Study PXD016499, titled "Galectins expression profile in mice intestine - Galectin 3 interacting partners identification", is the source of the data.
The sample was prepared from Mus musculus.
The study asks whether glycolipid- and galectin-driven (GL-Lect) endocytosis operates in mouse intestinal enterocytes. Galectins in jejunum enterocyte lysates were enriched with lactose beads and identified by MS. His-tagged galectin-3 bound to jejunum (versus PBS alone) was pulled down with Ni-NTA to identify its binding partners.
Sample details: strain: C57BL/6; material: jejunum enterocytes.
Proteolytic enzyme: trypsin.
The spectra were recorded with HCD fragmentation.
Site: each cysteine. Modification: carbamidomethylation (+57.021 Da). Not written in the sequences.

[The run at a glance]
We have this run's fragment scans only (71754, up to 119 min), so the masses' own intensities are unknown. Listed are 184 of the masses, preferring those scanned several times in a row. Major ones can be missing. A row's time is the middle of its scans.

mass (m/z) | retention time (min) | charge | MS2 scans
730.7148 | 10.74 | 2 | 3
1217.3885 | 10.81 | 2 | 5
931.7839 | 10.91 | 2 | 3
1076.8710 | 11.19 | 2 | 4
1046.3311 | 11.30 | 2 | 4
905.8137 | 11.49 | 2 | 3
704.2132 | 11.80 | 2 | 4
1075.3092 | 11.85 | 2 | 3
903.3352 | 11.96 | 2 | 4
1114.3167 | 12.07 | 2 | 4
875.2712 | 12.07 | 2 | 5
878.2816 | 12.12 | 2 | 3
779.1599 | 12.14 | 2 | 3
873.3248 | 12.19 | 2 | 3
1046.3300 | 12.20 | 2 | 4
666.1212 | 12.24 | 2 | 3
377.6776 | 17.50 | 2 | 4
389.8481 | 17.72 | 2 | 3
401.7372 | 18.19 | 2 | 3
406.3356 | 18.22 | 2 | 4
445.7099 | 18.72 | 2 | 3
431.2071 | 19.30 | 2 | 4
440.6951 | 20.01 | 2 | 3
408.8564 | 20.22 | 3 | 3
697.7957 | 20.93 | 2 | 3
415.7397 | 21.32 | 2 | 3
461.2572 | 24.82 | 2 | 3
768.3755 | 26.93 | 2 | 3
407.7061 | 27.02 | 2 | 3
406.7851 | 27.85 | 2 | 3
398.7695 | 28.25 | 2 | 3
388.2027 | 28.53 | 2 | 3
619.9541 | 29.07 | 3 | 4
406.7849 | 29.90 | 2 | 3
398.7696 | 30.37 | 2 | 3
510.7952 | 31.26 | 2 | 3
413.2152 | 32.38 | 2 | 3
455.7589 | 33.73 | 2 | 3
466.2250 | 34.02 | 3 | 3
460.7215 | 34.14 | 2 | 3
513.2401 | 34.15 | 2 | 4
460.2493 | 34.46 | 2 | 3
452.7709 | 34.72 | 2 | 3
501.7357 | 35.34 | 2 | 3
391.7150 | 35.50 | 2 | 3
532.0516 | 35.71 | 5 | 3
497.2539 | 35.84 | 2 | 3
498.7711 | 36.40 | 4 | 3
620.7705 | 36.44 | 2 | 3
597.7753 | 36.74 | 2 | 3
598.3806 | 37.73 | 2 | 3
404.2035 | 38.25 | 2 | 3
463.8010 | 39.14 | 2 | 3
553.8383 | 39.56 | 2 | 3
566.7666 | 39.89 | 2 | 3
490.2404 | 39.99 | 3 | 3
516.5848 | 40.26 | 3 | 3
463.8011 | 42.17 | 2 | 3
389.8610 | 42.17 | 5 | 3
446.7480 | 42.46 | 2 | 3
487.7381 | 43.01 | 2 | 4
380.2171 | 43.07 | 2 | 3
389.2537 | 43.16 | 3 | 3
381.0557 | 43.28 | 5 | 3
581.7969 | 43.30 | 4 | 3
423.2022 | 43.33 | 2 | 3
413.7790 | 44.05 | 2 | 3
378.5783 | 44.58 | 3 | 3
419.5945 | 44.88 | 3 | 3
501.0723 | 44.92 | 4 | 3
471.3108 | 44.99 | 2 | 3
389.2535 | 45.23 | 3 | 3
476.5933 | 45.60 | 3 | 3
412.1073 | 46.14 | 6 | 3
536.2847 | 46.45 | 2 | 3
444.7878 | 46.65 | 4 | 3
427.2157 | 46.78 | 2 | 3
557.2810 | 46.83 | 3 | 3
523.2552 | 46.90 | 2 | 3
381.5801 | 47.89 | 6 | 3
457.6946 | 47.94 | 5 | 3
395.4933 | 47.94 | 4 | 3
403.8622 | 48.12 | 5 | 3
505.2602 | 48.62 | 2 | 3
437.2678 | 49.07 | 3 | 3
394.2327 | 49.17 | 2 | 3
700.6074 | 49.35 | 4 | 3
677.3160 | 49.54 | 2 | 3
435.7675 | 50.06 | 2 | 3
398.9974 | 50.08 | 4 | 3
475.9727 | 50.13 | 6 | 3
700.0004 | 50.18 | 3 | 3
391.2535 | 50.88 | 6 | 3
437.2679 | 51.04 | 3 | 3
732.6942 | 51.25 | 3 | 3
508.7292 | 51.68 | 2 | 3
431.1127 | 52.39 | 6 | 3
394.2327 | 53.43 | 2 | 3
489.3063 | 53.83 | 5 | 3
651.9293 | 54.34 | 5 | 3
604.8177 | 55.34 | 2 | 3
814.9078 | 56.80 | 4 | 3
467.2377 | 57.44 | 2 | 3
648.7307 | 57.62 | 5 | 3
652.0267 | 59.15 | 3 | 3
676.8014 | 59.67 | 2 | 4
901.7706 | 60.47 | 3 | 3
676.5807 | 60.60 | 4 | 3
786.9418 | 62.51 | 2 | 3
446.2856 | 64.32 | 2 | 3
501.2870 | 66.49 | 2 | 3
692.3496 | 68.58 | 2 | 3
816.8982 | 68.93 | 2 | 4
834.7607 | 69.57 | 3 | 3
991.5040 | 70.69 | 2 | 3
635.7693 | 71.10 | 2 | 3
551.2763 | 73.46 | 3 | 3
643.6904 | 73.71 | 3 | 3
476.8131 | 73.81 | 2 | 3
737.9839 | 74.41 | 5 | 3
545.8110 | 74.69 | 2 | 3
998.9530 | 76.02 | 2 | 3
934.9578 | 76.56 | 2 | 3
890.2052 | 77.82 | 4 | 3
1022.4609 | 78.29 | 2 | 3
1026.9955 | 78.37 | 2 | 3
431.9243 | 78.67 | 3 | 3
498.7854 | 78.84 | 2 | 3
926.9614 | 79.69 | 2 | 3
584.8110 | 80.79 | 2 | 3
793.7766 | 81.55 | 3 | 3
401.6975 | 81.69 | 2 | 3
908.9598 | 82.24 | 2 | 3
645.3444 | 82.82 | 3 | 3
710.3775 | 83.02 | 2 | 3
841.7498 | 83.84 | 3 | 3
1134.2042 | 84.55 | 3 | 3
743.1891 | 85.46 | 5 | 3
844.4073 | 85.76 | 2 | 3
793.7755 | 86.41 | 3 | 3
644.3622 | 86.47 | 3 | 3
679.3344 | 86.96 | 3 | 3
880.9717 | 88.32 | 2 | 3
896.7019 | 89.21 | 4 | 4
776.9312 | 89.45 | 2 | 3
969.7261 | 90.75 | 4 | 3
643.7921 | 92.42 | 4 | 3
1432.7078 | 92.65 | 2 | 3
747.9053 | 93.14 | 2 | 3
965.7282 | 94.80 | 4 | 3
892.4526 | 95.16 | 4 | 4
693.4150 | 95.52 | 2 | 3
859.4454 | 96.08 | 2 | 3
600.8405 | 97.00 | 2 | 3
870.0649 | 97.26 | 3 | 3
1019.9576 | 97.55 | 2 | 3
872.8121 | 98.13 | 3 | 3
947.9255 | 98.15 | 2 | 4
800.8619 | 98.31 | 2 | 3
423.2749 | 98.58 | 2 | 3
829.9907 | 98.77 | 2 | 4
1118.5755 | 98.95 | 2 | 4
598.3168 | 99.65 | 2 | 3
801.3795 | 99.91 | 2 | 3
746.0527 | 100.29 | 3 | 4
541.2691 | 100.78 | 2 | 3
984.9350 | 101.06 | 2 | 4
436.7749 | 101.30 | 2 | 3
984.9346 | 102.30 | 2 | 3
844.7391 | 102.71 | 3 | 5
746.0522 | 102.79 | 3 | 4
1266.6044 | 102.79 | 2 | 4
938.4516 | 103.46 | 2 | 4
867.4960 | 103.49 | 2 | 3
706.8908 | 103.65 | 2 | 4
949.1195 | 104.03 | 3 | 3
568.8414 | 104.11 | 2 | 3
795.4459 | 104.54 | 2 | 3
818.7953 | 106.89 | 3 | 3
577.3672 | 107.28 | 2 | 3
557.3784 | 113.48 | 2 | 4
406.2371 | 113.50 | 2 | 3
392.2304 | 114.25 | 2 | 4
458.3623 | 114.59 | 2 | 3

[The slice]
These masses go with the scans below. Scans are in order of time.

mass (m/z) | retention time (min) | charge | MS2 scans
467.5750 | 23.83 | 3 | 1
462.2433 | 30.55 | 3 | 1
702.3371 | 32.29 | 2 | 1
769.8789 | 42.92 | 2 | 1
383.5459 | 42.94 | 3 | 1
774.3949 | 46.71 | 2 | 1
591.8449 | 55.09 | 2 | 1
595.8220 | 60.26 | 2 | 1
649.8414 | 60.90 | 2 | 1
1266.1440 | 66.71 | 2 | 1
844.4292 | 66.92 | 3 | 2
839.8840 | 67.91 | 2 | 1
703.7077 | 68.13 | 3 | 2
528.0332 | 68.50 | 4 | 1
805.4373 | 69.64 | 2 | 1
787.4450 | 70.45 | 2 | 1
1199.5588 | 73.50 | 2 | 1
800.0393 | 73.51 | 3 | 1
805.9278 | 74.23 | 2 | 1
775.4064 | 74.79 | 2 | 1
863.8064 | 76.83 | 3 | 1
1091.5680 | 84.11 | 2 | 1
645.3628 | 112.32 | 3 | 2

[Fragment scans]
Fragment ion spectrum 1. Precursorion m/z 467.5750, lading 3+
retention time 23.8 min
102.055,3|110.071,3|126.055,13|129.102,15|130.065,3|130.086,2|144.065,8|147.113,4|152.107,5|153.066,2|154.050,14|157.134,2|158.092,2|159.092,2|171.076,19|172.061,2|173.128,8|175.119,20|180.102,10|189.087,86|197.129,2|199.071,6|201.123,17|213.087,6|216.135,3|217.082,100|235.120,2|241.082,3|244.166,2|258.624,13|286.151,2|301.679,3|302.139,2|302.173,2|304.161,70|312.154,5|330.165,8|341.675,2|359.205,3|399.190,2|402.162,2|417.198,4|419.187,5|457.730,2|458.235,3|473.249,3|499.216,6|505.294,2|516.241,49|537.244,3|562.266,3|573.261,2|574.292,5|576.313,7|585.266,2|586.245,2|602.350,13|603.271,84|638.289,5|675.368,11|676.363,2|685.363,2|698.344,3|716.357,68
Fragment assignments: 110.071 -> immonium H, 158.092 -> y1-NH3, 159.092 -> immonium W, 175.119 -> y1, 473.249 -> y4-CH4SO, 537.244 -> y4, 574.292 -> y5-CH4SO, 638.289 -> y5
Peptide: KPHTWLTQM(ox)SR (good, 90%)

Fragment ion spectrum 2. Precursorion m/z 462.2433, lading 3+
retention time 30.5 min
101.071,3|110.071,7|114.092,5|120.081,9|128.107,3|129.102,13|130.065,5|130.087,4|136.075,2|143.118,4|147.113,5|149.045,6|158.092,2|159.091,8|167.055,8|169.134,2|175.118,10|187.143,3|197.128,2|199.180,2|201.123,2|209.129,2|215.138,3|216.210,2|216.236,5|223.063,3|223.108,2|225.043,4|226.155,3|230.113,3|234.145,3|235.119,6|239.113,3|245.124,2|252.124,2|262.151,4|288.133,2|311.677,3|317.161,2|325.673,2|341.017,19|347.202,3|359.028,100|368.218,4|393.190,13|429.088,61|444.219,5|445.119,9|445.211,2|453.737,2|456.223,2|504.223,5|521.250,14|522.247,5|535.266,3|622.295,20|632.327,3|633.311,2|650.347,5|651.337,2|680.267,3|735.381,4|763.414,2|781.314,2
Relative to scan 1, the neutral mass is about 16.00 Da lighter. Recurring here: scan 1's y1. Moved by the same mass: that scan's y4 to 521.250, y5 to 622.295.
Fragment assignments: 101.071 -> immonium Q, 110.071 -> immonium H, 158.092 -> y1-NH3, 159.091 -> immonium W, 175.118 -> y1, 209.129 -> b2-NH3, 226.155 -> b2, 245.124 -> y2-NH3, 252.124 -> y4-H2O 2+, 262.151 -> y2, 317.161 -> b5-NH3 2+, 325.673 -> b5 2+, 393.190 -> y3, 504.223 -> y4-NH3, 521.250 -> y4, 522.247 -> int PHTW, 622.295 -> y5, 632.327 -> b5-H2O, 633.311 -> b5-NH3, 650.347 -> b5, 735.381 -> y6, 763.414 -> b6
Peptide: KPHTWLTQMSR (firm, 99%)

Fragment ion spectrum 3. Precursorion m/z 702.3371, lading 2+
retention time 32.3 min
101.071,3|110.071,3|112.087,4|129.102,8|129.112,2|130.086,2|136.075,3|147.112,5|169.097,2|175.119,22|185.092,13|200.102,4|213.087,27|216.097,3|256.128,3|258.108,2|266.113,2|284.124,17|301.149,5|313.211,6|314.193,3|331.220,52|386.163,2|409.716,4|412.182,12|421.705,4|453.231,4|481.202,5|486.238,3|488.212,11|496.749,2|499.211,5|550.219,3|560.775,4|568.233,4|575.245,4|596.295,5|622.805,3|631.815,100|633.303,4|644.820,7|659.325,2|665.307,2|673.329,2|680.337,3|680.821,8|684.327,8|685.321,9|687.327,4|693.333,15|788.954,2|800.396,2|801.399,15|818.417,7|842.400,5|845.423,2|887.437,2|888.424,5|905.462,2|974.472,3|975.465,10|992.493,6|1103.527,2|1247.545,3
Fragment assignments: 101.071 -> immonium Q, 112.087 -> immonium R-NH3, 129.112 -> immonium R, 169.097 -> int PA, 175.119 -> y1, 185.092 -> a2, 200.102 -> int AQ, 213.087 -> b2, 216.097 -> int QS, 256.128 -> a3, 266.113 -> b3-H2O, 284.124 -> b3, 313.211 -> y2-H2O, 314.193 -> y2-NH3, 331.220 -> y2, 409.716 -> y7 2+, 412.182 -> b4, 453.231 -> y8 2+, 481.202 -> b5-H2O, 486.238 -> y4-NH3, 488.212 -> int PAFGD, 496.749 -> y9 2+, 499.211 -> b5, 560.775 -> y10 2+, 568.233 -> b6-H2O, 596.295 -> y11 2+, 622.805 -> y12-H2O 2+, 631.815 -> y12 2+, 633.303 -> y5-NH3, 693.333 -> precursor-H2O 2+, 801.399 -> y7-NH3, 818.417 -> y7, 887.437 -> y8-H2O, 888.424 -> y8-NH3, 905.462 -> y8, 974.472 -> y9-H2O, 975.465 -> y9-NH3, 992.493 -> y9, 1103.527 -> y10-NH3
Peptide: (+26)-DAAQSSPAFGDRR (good, 85%); else another sequence or form (speculative, 15%)

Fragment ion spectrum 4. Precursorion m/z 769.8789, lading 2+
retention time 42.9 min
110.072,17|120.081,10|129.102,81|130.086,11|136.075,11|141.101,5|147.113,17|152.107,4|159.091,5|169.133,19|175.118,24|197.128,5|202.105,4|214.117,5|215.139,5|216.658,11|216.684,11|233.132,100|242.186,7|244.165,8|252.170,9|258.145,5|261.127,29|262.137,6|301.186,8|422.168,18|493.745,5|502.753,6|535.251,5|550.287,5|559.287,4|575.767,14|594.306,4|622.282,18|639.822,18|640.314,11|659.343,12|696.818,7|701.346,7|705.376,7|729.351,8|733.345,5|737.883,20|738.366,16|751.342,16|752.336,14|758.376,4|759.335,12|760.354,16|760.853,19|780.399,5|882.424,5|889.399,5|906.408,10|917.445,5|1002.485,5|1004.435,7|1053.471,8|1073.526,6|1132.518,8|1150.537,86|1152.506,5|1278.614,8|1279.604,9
Fragment assignments: 110.072 -> immonium H, 120.081 -> immonium F, 129.102 -> y1-H2O, 130.086 -> y1-NH3, 147.113 -> y1, 197.128 -> b2-CH4SO, 233.132 -> a2, 242.186 -> int IK, 261.127 -> b2, 262.137 -> y2, 422.168 -> y3, 493.745 -> b8-H2O 2+, 502.753 -> b8 2+, 535.251 -> y4, 550.287 -> b9-H2O 2+, 559.287 -> b9 2+, 575.767 -> y9 2+, 622.282 -> y5, 639.822 -> y10 2+, 696.818 -> b11 2+, 759.335 -> y6, 760.853 -> precursor-H2O 2+, 780.399 -> b6, 889.399 -> y7-NH3, 906.408 -> y7, 917.445 -> b7, 1053.471 -> y8, 1132.518 -> y9-H2O, 1150.537 -> y9, 1278.614 -> y10
Peptide: M(ox)IKPFFHSLCDK (firm, 99%)

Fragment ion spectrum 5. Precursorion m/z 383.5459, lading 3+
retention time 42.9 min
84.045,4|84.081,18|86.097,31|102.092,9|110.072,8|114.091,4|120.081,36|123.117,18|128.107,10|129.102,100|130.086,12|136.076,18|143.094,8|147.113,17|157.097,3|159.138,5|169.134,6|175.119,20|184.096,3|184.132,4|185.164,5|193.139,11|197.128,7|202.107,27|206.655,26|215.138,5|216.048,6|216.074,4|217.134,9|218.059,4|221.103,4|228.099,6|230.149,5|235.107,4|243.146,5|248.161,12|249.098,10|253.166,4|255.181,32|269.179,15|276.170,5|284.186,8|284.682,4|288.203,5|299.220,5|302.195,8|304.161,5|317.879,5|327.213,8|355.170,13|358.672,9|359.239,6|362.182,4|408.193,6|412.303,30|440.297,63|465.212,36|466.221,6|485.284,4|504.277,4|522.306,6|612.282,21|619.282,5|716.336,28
Fragment assignments: 84.081 -> immonium K-NH3, 86.097 -> immonium L/I, 120.081 -> immonium F, 129.102 -> y1-H2O, 130.086 -> y1-NH3, 147.113 -> y1, 230.149 -> y2-H2O, 248.161 -> y2, 253.166 -> b2-NH3, 269.179 -> b5 2+, 299.220 -> a3, 327.213 -> b3, 355.170 -> y6 2+, 408.193 -> y3, 412.303 -> a4, 440.297 -> b4, 465.212 -> y4, 612.282 -> y5
Peptide: LRGLPFGCTK (firm, 99%)

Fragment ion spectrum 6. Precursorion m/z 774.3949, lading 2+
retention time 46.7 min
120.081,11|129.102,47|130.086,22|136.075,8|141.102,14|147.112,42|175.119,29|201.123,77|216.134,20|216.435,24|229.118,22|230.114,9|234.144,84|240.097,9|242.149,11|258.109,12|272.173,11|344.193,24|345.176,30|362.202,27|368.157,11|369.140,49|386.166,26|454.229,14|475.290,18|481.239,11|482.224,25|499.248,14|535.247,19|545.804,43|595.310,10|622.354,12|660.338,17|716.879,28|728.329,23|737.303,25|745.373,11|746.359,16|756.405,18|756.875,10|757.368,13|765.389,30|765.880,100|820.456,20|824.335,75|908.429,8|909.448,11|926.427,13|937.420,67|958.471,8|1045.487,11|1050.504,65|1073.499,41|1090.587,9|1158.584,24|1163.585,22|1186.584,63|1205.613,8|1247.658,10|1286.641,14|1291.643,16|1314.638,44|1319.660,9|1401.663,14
Fragment assignments: 120.081 -> immonium F, 129.102 -> y1-H2O, 130.086 -> y1-NH3, 147.112 -> y1, 201.123 -> a2, 216.134 -> y2-H2O, 229.118 -> b2, 234.144 -> y2, 242.149 -> int LQ, 344.193 -> y3-H2O, 345.176 -> y3-NH3, 362.202 -> y3, 475.290 -> y4, 545.804 -> y9 2+, 622.354 -> y5, 660.338 -> y11 2+, 716.879 -> y12 2+, 728.329 -> b6, 765.389 -> precursor-H2O 2+, 765.880 -> precursor-NH3 2+, 820.456 -> y7, 908.429 -> b8-H2O, 926.427 -> b8, 1073.499 -> b9, 1090.587 -> y9, 1158.584 -> a10, 1186.584 -> b10, 1205.613 -> y10, 1286.641 -> a11, 1314.638 -> b11, 1319.660 -> y11, 1401.663 -> b12
Peptide: DINDNRPTFLQSK (firm, 99%)
Likely also present: QEQILLSSDSASDR (2+), giving 175.119 -> y1, 258.109 -> b2, 386.166 -> b3, 499.248 -> b4, 535.247 -> y5, 737.303 -> y7, 824.335 -> y8, 937.420 -> y9, 1050.504 -> y10, 1163.585 -> y11, 1291.643 -> y12

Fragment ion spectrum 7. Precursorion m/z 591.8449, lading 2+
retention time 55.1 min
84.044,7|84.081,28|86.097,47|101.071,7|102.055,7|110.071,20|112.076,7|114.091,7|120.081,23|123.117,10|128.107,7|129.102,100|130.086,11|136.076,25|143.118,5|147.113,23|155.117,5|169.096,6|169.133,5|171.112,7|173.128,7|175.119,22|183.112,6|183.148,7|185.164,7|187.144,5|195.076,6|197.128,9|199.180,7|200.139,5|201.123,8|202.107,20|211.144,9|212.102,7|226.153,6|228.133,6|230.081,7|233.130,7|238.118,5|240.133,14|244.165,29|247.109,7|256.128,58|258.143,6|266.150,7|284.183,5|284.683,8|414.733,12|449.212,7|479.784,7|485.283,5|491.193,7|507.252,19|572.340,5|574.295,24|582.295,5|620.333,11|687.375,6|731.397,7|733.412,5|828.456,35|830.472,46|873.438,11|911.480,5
Fragment assignments: 84.044 -> a1, 84.081 -> immonium K-NH3, 86.097 -> immonium L/I, 101.071 -> immonium Q, 175.119 -> y1, 197.128 -> a2, 479.784 -> y9 2+, 507.252 -> y5, 620.333 -> y6, 733.412 -> y7, 830.472 -> y8
Peptide: (pyro)-QIKPLLSASSR (firm, 99%)

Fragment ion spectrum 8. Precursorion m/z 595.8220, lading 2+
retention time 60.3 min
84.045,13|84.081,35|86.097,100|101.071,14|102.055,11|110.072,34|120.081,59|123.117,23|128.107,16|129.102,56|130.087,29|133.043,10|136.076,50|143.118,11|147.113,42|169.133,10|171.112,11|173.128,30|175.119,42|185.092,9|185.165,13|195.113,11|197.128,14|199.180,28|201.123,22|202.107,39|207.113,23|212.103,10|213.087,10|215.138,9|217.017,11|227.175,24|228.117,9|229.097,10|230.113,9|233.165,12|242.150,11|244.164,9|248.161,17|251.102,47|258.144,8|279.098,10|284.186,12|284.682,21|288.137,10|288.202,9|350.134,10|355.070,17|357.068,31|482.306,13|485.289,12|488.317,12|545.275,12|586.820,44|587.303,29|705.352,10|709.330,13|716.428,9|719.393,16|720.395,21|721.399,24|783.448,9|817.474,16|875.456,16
Fragment assignments: 84.081 -> immonium K-NH3, 86.097 -> immonium L/I, 120.081 -> immonium F, 128.107 -> a1, 129.102 -> y1-H2O, 130.087 -> y1-NH3, 133.043 -> immonium C(cam), 147.113 -> y1, 248.161 -> y2, 482.306 -> b4, 586.820 -> precursor-H2O 2+, 587.303 -> precursor-NH3 2+, 709.330 -> y6, 783.448 -> b7
Peptide: (ac)-LRGLPFGCTK (speculative, 35%); else another sequence or form (fair, 65%)

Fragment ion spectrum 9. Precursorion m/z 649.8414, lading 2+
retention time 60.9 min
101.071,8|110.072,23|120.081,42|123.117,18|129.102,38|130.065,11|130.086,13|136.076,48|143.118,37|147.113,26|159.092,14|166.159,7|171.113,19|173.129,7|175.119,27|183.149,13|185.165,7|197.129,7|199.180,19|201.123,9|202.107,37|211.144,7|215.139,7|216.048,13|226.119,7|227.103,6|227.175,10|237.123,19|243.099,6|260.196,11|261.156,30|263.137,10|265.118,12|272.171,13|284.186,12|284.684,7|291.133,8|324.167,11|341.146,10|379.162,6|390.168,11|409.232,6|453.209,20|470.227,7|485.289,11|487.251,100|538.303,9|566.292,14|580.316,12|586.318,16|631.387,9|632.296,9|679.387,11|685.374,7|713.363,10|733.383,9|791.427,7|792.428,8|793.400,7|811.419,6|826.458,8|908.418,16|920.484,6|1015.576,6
Fragment assignments: 110.072 -> immonium H, 120.081 -> immonium F, 129.102 -> y1-H2O, 130.086 -> y1-NH3, 143.118 -> a2, 147.113 -> y1, 171.113 -> b2, 261.156 -> y2, 324.167 -> b3, 341.146 -> int PEN, 453.209 -> b4, 470.227 -> y4-NH3, 487.251 -> y4, 566.292 -> b5, 586.318 -> y5, 713.363 -> b6, 733.383 -> y6
Peptide: GIH(ox)ELFVPENK (good, 90%)

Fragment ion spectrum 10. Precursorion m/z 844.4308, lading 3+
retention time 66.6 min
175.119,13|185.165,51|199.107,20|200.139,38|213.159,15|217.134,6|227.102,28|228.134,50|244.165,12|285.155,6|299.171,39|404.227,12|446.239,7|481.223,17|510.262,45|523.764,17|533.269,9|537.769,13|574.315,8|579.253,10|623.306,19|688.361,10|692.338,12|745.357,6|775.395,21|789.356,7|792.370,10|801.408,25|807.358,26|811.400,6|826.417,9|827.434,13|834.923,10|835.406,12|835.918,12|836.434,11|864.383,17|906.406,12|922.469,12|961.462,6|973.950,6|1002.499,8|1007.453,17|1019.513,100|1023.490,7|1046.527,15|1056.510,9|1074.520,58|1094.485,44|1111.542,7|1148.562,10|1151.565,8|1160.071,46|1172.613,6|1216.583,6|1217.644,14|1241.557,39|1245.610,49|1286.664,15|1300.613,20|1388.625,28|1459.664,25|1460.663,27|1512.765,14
Fragment assignments: 185.165 -> a2, 213.159 -> b2, 510.262 -> b9 2+, 574.315 -> y5, 579.253 -> int PSQEH, 623.306 -> y11 2+, 688.361 -> y6, 692.338 -> int PSQEHL, 775.395 -> y7, 922.469 -> y8, 1002.499 -> b9-NH3, 1019.513 -> b9, 1111.542 -> y20 2+, 1148.562 -> y10, 1151.565 -> y21-NH3 2+, 1160.071 -> y21 2+, 1245.610 -> y11, 1286.664 -> b12, 1512.765 -> b14
Peptide: VIPSQEHLDGPLPEPFSNGEIQK (good, 90%)
Likely also present: NIAFFSTNCVEGTAR (2+), giving 175.119 -> y1, 228.134 -> b2, 299.171 -> b3, 404.227 -> y4, 446.239 -> b4, 533.269 -> y5, 792.370 -> y7, 906.406 -> y8, 1007.453 -> y9, 1094.485 -> y10, 1241.557 -> y11, 1388.625 -> y12, 1459.664 -> y13

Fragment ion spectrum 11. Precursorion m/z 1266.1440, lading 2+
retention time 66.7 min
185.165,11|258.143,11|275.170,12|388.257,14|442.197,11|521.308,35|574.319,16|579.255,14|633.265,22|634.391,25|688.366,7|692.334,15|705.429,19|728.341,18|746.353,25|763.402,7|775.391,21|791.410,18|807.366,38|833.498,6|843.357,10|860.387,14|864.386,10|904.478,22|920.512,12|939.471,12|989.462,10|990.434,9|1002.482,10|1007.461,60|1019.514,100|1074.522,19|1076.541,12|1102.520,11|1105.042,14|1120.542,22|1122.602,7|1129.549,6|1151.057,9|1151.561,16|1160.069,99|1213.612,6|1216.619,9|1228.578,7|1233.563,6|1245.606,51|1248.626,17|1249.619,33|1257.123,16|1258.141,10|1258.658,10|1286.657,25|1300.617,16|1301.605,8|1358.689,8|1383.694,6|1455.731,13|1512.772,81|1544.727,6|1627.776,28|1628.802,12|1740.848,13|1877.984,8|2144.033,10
Same neutral mass as scan 10, at another charge and at about the same time. Shared peaks include that scan's b9, b12, b14, y5, y6, y7, y11 and y21 2+.
Fragment assignments: 185.165 -> a2, 258.143 -> y2-NH3, 275.170 -> y2, 388.257 -> y3, 574.319 -> y5, 579.255 -> int PSQEH, 688.366 -> y6, 692.334 -> int PSQEHL, 775.391 -> y7, 791.410 -> b7, 904.478 -> b8, 939.471 -> y17 2+, 1002.482 -> b9-NH3, 1019.514 -> b9, 1076.541 -> b10, 1102.520 -> y20-H2O 2+, 1120.542 -> b21-NH3 2+, 1151.057 -> y21-H2O 2+, 1151.561 -> y21-NH3 2+, 1160.069 -> y21 2+, 1216.619 -> y22 2+, 1228.578 -> y11-NH3, 1245.606 -> y11, 1257.123 -> precursor-H2O 2+, 1286.657 -> b12, 1358.689 -> y12, 1455.731 -> y13, 1512.772 -> b14, 1627.776 -> y15, 1740.848 -> y16, 2144.033 -> b20
Peptide: VIPSQEHLDGPLPEPFSNGEIQK (firm, 99%)

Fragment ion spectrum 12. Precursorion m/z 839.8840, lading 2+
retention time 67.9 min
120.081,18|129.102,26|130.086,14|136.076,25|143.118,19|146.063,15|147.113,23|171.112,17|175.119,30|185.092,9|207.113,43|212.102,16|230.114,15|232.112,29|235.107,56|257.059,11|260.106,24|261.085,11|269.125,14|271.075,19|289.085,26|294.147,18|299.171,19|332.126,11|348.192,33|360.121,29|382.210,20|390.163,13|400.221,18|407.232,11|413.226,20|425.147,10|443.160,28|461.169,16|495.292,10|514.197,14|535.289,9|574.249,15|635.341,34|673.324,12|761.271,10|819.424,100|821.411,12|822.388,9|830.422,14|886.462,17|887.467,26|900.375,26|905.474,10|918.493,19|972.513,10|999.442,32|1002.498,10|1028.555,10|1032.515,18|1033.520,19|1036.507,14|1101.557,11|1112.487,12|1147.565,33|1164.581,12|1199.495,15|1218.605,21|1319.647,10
Fragment assignments: 129.102 -> y1-H2O, 130.086 -> y1-NH3, 136.076 -> immonium Y, 146.063 -> a1, 147.113 -> y1, 271.075 -> b2-H2O, 289.085 -> b2, 332.126 -> a3, 360.121 -> b3, 390.163 -> int PYE, 443.160 -> b4-H2O, 461.169 -> b4, 514.197 -> b5-H2O, 574.249 -> int PSPYE, 635.341 -> y5, 761.271 -> b7, 819.424 -> y7, 918.493 -> y8, 1033.520 -> y9, 1147.565 -> y10, 1218.605 -> y11, 1319.647 -> y12
Peptide: (ac)-MDATANDVPSPYEVK (good, 85%); else another sequence or form (speculative, 15%)

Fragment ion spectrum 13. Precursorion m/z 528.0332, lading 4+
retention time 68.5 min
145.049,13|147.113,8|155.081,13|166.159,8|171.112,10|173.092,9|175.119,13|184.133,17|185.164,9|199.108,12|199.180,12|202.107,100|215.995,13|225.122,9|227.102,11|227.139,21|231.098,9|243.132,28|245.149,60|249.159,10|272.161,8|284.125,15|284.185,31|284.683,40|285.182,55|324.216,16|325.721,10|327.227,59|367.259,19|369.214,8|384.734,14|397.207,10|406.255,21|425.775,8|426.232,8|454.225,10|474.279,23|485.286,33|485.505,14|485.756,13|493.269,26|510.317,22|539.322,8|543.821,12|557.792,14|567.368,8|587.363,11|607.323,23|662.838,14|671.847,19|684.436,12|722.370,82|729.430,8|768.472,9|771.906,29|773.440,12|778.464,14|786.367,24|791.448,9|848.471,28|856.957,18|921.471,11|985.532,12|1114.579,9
Fragment assignments: 147.113 -> y1, 171.112 -> b2, 284.125 -> int GPE, 369.214 -> a4, 397.207 -> b4, 426.232 -> a5, 454.225 -> b5, 474.279 -> y4, 485.505 -> y18 4+, 485.756 -> y18 4+ iso1, 493.269 -> y9 2+, 557.792 -> y10 2+, 587.363 -> y5, 607.323 -> y11 2+, 662.838 -> y12-H2O 2+, 671.847 -> y12 2+, 722.370 -> y13 2+, 771.906 -> y14 2+, 791.448 -> y7, 848.471 -> y8, 856.957 -> y16 2+, 921.471 -> y17 2+, 985.532 -> y9, 1114.579 -> y10
Peptide: IGPEGLVTEVEHGGFLGNRK (firm, 99%)

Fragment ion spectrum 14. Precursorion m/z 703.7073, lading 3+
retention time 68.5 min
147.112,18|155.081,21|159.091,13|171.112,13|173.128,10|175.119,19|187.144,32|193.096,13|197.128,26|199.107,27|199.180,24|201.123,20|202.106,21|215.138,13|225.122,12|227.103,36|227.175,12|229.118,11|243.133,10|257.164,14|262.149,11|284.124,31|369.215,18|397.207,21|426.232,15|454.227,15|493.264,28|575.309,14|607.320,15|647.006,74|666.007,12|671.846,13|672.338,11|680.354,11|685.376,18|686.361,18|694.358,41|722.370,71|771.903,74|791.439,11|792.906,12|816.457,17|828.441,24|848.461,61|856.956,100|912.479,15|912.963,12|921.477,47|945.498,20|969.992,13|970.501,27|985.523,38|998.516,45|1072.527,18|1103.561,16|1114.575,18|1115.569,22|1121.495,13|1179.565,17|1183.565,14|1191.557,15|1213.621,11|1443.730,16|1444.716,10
Same neutral mass as scan 13, in a different charge state and at about the same time. Recurring here: that scan's y9 2+, y10, y11 2+, y12 2+, y13 2+, y14 2+, y16 2+ and y17 2+.
Fragment assignments: 147.112 -> y1, 155.081 -> int GP, 171.112 -> b2, 173.128 -> int VT-CO, 199.107 -> int PE-CO, 201.123 -> int VT, 227.103 -> int PE, 229.118 -> int EV, 284.124 -> int GPE, 369.215 -> a4, 397.207 -> b4, 426.232 -> a5, 454.227 -> b5, 493.264 -> y9 2+, 607.320 -> y11 2+, 647.006 -> y18 3+, 666.007 -> y19 3+, 671.846 -> y12 2+, 722.370 -> y13 2+, 771.903 -> y14 2+, 791.439 -> y7, 828.441 -> y15 2+, 848.461 -> y8, 856.956 -> y16 2+, 912.479 -> y17-H2O 2+, 912.963 -> y17-NH3 2+, 921.477 -> y17 2+, 969.992 -> y18 2+, 970.501 -> y18 2+ iso1, 985.523 -> y9, 998.516 -> y19 2+, 1114.575 -> y10, 1115.569 -> y10 iso1, 1213.621 -> y11, 1443.730 -> y13
Peptide: IGPEGLVTEVEHGGFLGNRK (firm, 99%)

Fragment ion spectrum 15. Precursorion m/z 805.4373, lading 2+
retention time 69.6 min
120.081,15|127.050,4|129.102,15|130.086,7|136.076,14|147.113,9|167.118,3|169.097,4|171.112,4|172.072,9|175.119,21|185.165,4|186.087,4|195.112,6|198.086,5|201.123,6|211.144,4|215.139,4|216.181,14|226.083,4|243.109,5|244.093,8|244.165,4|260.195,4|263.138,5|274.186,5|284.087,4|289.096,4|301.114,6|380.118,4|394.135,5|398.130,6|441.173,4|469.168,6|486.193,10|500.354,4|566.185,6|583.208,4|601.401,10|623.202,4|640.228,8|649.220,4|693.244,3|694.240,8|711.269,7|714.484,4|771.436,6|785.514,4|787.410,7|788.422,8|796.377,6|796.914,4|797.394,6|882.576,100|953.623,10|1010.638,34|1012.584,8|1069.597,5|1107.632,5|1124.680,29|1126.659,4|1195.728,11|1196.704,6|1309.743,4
Fragment assignments: 169.097 -> int AP, 172.072 -> b2, 175.119 -> y1, 186.087 -> int NA, 215.139 -> int IT, 226.083 -> int NE-H2O, 243.109 -> int ANG, 244.093 -> int NE, 274.186 -> y2, 284.087 -> b3-NH3, 301.114 -> b3, 398.130 -> b4-NH3, 469.168 -> b5-NH3, 486.193 -> b5, 500.354 -> y4, 583.208 -> b6-NH3, 601.401 -> y5, 640.228 -> b7-NH3, 711.269 -> b8-NH3, 714.484 -> y6, 785.514 -> y7, 796.914 -> precursor-NH3 2+, 882.576 -> y8, 953.623 -> y9, 1010.638 -> y10, 1107.632 -> y11-NH3, 1124.680 -> y11, 1195.728 -> y12, 1309.743 -> y13
Peptide: GNENANGAPAITLLVR (firm, 98%)

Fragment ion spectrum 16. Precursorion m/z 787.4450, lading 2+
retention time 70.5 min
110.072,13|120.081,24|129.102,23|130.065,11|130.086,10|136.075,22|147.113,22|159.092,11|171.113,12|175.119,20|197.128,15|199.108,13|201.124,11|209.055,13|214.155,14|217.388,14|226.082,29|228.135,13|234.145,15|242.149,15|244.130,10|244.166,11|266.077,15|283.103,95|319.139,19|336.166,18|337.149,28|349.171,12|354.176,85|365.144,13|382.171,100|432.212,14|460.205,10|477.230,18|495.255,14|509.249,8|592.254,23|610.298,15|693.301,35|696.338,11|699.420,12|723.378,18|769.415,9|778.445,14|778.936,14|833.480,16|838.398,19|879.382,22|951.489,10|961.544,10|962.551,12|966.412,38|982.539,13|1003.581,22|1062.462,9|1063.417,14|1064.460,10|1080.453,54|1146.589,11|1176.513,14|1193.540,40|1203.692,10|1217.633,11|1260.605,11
Fragment assignments: 129.102 -> y1-H2O, 130.086 -> y1-NH3, 147.113 -> y1, 214.155 -> a2, 242.149 -> b2, 778.445 -> precursor-H2O 2+, 778.936 -> precursor-NH3 2+, 833.480 -> y8, 1003.581 -> y10, 1203.692 -> y12
Peptide: QLESLGISLQTSGIK (good, 90%)

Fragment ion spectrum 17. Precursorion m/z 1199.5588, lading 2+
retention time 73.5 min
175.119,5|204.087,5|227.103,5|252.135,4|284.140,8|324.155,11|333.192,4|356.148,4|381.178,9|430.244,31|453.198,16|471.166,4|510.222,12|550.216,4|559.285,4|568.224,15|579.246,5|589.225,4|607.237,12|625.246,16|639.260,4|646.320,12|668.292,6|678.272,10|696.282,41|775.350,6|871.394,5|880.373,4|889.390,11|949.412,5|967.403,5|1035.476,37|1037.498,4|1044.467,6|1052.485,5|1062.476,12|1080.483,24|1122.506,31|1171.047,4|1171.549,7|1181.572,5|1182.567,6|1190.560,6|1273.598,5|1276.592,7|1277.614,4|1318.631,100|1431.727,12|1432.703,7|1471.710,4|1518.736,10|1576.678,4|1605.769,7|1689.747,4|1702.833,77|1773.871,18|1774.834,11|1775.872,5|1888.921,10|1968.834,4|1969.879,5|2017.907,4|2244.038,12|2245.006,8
Fragment assignments: 227.103 -> int PE, 252.135 -> b3, 284.140 -> int PW, 324.155 -> int PPE, 333.192 -> y2, 356.148 -> int PEE, 381.178 -> b4, 430.244 -> y3, 453.198 -> int PPEE, 510.222 -> b5, 559.285 -> y4, 568.224 -> int PPEED, 607.237 -> b6-H2O, 625.246 -> b6, 639.260 -> int PPEEDA, 646.320 -> y5, 668.292 -> a7, 678.272 -> b7-H2O, 696.282 -> b7, 775.350 -> y6, 880.373 -> b9, 967.403 -> b10, 1035.476 -> y8, 1052.485 -> a11, 1062.476 -> b11-H2O, 1080.483 -> b11, 1122.506 -> y9, 1171.047 -> y21 2+, 1171.549 -> y21 2+ iso1, 1190.560 -> precursor-H2O 2+, 1276.592 -> b13, 1318.631 -> y11, 1431.727 -> y12, 1518.736 -> y13, 1605.769 -> y14, 1702.833 -> y15, 1773.871 -> y16, 1888.921 -> y17, 2017.907 -> y18, 2244.038 -> y20
Peptide: GPPEEDAPSSLPVSPYESEPWK (firm, 99%)

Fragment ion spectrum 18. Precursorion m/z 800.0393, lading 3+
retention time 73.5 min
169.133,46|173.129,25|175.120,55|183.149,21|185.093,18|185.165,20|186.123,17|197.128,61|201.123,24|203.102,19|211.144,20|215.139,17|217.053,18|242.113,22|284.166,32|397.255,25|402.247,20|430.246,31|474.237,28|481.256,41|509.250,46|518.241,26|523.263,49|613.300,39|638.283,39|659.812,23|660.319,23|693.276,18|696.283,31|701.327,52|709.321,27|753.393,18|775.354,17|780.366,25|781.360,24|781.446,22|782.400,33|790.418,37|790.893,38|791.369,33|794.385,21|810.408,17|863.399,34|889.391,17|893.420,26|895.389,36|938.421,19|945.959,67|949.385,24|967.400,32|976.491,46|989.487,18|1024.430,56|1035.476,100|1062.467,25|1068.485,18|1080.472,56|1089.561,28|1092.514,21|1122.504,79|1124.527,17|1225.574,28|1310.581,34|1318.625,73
The same neutral mass as scan 17, in a different charge state and at about the same time. The peaks in common include scan 17's b7, b10, b11, y3, y6, y8, y9 and y11.
Fragment assignments: 430.246 -> y3, 518.241 -> y8 2+, 659.812 -> y11 2+, 660.319 -> y11 2+ iso1, 696.283 -> b7, 775.354 -> y6, 794.385 -> y14-H2O 2+, 938.421 -> y7, 949.385 -> b10-H2O, 967.400 -> b10, 1035.476 -> y8, 1062.467 -> b11-H2O, 1080.472 -> b11, 1122.504 -> y9, 1318.625 -> y11
Peptide: GPPEEDAPSSLPVSPYESEPWK (good, 90%)

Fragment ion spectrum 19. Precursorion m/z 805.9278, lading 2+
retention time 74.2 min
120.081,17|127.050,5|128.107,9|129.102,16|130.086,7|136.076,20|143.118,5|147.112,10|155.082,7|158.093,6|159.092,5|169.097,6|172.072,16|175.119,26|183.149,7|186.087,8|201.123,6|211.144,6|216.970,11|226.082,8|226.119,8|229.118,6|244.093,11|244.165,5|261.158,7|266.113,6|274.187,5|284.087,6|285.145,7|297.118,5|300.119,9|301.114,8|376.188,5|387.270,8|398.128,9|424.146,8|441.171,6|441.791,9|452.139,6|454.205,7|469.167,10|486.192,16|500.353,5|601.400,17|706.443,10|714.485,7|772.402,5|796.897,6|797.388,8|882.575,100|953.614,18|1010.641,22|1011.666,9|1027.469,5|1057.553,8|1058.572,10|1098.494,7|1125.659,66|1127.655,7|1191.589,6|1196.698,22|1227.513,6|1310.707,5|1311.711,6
Against scan 15, this peptide measures about 0.98 Da heavier. Shared peaks include scan 15's y1, y2, y4, y5, y6, y8, y9 and y10. Moved by the same mass: scan 15's y11 to 1125.659, y12 to 1196.698.
Fragment assignments: 158.093 -> y1-NH3, 169.097 -> int AP, 172.072 -> b2, 175.119 -> y1, 186.087 -> int NA, 226.082 -> int NE-H2O, 226.119 -> int GAP, 244.093 -> int NE, 274.187 -> y2, 284.087 -> b3-NH3, 301.114 -> b3, 387.270 -> y3, 398.128 -> b4-NH3, 441.791 -> y8 2+, 469.167 -> b5-NH3, 486.192 -> b5, 500.353 -> y4, 601.400 -> y5, 714.485 -> y6, 882.575 -> y8, 953.614 -> y9, 1010.641 -> y10, 1125.659 -> y11, 1196.698 -> y12
Peptide: GNENAN(deam)GAPAITLLVR (firm, 99%)

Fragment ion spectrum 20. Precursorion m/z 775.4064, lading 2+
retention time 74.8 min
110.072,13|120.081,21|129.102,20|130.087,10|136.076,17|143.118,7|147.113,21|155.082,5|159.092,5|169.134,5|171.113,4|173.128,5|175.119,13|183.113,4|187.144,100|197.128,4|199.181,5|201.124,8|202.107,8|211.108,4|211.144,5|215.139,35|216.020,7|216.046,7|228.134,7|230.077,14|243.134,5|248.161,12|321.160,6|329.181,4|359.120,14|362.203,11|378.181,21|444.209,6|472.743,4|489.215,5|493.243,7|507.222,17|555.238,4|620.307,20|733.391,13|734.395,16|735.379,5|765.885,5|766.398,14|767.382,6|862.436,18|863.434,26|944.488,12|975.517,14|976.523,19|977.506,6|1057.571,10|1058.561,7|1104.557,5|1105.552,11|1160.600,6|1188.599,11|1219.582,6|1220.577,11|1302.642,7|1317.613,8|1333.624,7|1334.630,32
Fragment assignments: 120.081 -> immonium F, 129.102 -> y1-H2O, 130.087 -> y1-NH3, 147.113 -> y1, 248.161 -> y2, 362.203 -> y3, 472.743 -> b7 2+, 493.243 -> y4, 735.379 -> y6, 766.398 -> precursor-H2O 2+, 863.434 -> y7, 944.488 -> b7, 1057.571 -> b8, 1188.599 -> b9, 1302.642 -> b10
Peptide: (ac)-LLRDFQELMNTK (fair, 65%); else another sequence or form (speculative, 35%)

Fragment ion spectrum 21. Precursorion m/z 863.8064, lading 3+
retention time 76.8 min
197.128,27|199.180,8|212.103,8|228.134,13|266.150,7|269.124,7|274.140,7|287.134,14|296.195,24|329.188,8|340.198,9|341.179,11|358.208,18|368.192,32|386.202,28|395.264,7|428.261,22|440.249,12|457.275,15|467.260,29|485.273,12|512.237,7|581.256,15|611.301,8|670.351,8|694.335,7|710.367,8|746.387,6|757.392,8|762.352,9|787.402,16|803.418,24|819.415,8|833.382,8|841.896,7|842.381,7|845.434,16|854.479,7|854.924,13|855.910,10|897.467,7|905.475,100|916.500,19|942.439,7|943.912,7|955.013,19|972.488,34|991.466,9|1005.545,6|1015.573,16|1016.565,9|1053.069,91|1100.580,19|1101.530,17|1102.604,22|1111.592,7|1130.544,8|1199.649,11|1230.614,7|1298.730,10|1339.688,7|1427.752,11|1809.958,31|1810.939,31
Fragment assignments: 197.128 -> int VP, 212.103 -> b3-H2O, 228.134 -> int AGV, 269.124 -> b4-H2O, 287.134 -> b4, 296.195 -> int VVP, 329.188 -> y3, 358.208 -> a5, 368.192 -> b5-H2O, 386.202 -> b5, 395.264 -> int VVPV, 428.261 -> y4, 457.275 -> a6, 467.260 -> b6-H2O, 485.273 -> b6, 512.237 -> int PGEVE, 611.301 -> int PGEVEV, 787.402 -> y7, 905.475 -> y17 2+, 955.013 -> y18 2+, 972.488 -> y9, 1053.069 -> y20 2+, 1100.580 -> y10, 1102.604 -> y21 2+, 1199.649 -> y11, 1427.752 -> y13, 1809.958 -> y17
Peptide: GTAGVVPVVPGEVEVVKGQPFDVGPR (firm, 99%)

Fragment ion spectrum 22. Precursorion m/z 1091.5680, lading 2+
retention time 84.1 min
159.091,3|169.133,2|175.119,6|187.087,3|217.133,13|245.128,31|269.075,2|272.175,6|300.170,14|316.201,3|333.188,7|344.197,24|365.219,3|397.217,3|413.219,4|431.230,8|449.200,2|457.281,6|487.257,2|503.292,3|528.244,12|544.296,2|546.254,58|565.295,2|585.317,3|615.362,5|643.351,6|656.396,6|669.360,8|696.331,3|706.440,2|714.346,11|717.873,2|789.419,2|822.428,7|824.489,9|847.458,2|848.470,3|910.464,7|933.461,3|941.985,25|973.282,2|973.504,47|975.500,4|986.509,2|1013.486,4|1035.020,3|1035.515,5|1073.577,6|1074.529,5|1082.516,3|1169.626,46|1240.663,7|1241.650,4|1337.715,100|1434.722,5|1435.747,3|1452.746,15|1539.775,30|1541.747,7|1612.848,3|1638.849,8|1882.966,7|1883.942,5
Fragment assignments: 159.091 -> immonium W, 175.119 -> y1, 217.133 -> int PF-CO, 245.128 -> int PF, 272.175 -> a2, 300.170 -> b2, 333.188 -> y3, 344.197 -> int PFV, 365.219 -> int PAPV, 431.230 -> int PFVS, 449.200 -> int FVSD, 487.257 -> y10 2+, 503.292 -> y5, 544.296 -> b4, 546.254 -> int PFVSD, 585.317 -> y12 2+, 669.360 -> y14 2+, 717.873 -> y15-H2O 2+, 789.419 -> y8, 941.985 -> y19 2+, 973.504 -> y10, 1035.020 -> y20 2+, 1035.515 -> y20 2+ iso1, 1169.626 -> y12, 1240.663 -> y13, 1337.715 -> y14, 1434.722 -> y15-H2O, 1452.746 -> y15, 1539.775 -> y16, 1638.849 -> y17, 1882.966 -> y19
Peptide: LWPFVSDPAPVPSSQAAVSAR (firm, 99%)

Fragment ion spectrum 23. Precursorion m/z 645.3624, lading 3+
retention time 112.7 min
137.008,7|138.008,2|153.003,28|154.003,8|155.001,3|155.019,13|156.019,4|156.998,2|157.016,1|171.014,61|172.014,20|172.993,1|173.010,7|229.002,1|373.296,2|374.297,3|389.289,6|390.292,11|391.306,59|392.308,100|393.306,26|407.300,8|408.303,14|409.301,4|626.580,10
Fragment assignments: nothing assigned
Peptide: unidentified

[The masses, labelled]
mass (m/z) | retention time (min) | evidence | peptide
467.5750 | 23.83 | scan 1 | KPHTWLTQM(ox)SR
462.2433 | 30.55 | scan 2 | KPHTWLTQMSR
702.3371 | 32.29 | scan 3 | (+26)-DAAQSSPAFGDRR
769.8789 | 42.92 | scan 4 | M(ox)IKPFFHSLCDK
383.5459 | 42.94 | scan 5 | LRGLPFGCTK
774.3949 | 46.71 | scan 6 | DINDNRPTFLQSK
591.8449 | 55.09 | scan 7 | (pyro)-QIKPLLSASSR
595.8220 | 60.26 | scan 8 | (ac)-LRGLPFGCTK (only a guess)
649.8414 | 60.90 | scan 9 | GIH(ox)ELFVPENK
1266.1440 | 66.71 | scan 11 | VIPSQEHLDGPLPEPFSNGEIQK
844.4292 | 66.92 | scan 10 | VIPSQEHLDGPLPEPFSNGEIQK
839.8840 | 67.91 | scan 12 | (ac)-MDATANDVPSPYEVK
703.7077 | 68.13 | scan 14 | IGPEGLVTEVEHGGFLGNRK
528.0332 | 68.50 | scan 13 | IGPEGLVTEVEHGGFLGNRK
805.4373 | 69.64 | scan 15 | GNENANGAPAITLLVR
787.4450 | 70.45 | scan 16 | QLESLGISLQTSGIK
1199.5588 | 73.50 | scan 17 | GPPEEDAPSSLPVSPYESEPWK
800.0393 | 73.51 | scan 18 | GPPEEDAPSSLPVSPYESEPWK
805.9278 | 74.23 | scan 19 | GNENAN(deam)GAPAITLLVR
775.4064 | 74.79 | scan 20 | (ac)-LLRDFQELMNTK (uncertain)
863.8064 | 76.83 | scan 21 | GTAGVVPVVPGEVEVVKGQPFDVGPR
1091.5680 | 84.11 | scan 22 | LWPFVSDPAPVPSSQAAVSAR
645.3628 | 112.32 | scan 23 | not assigned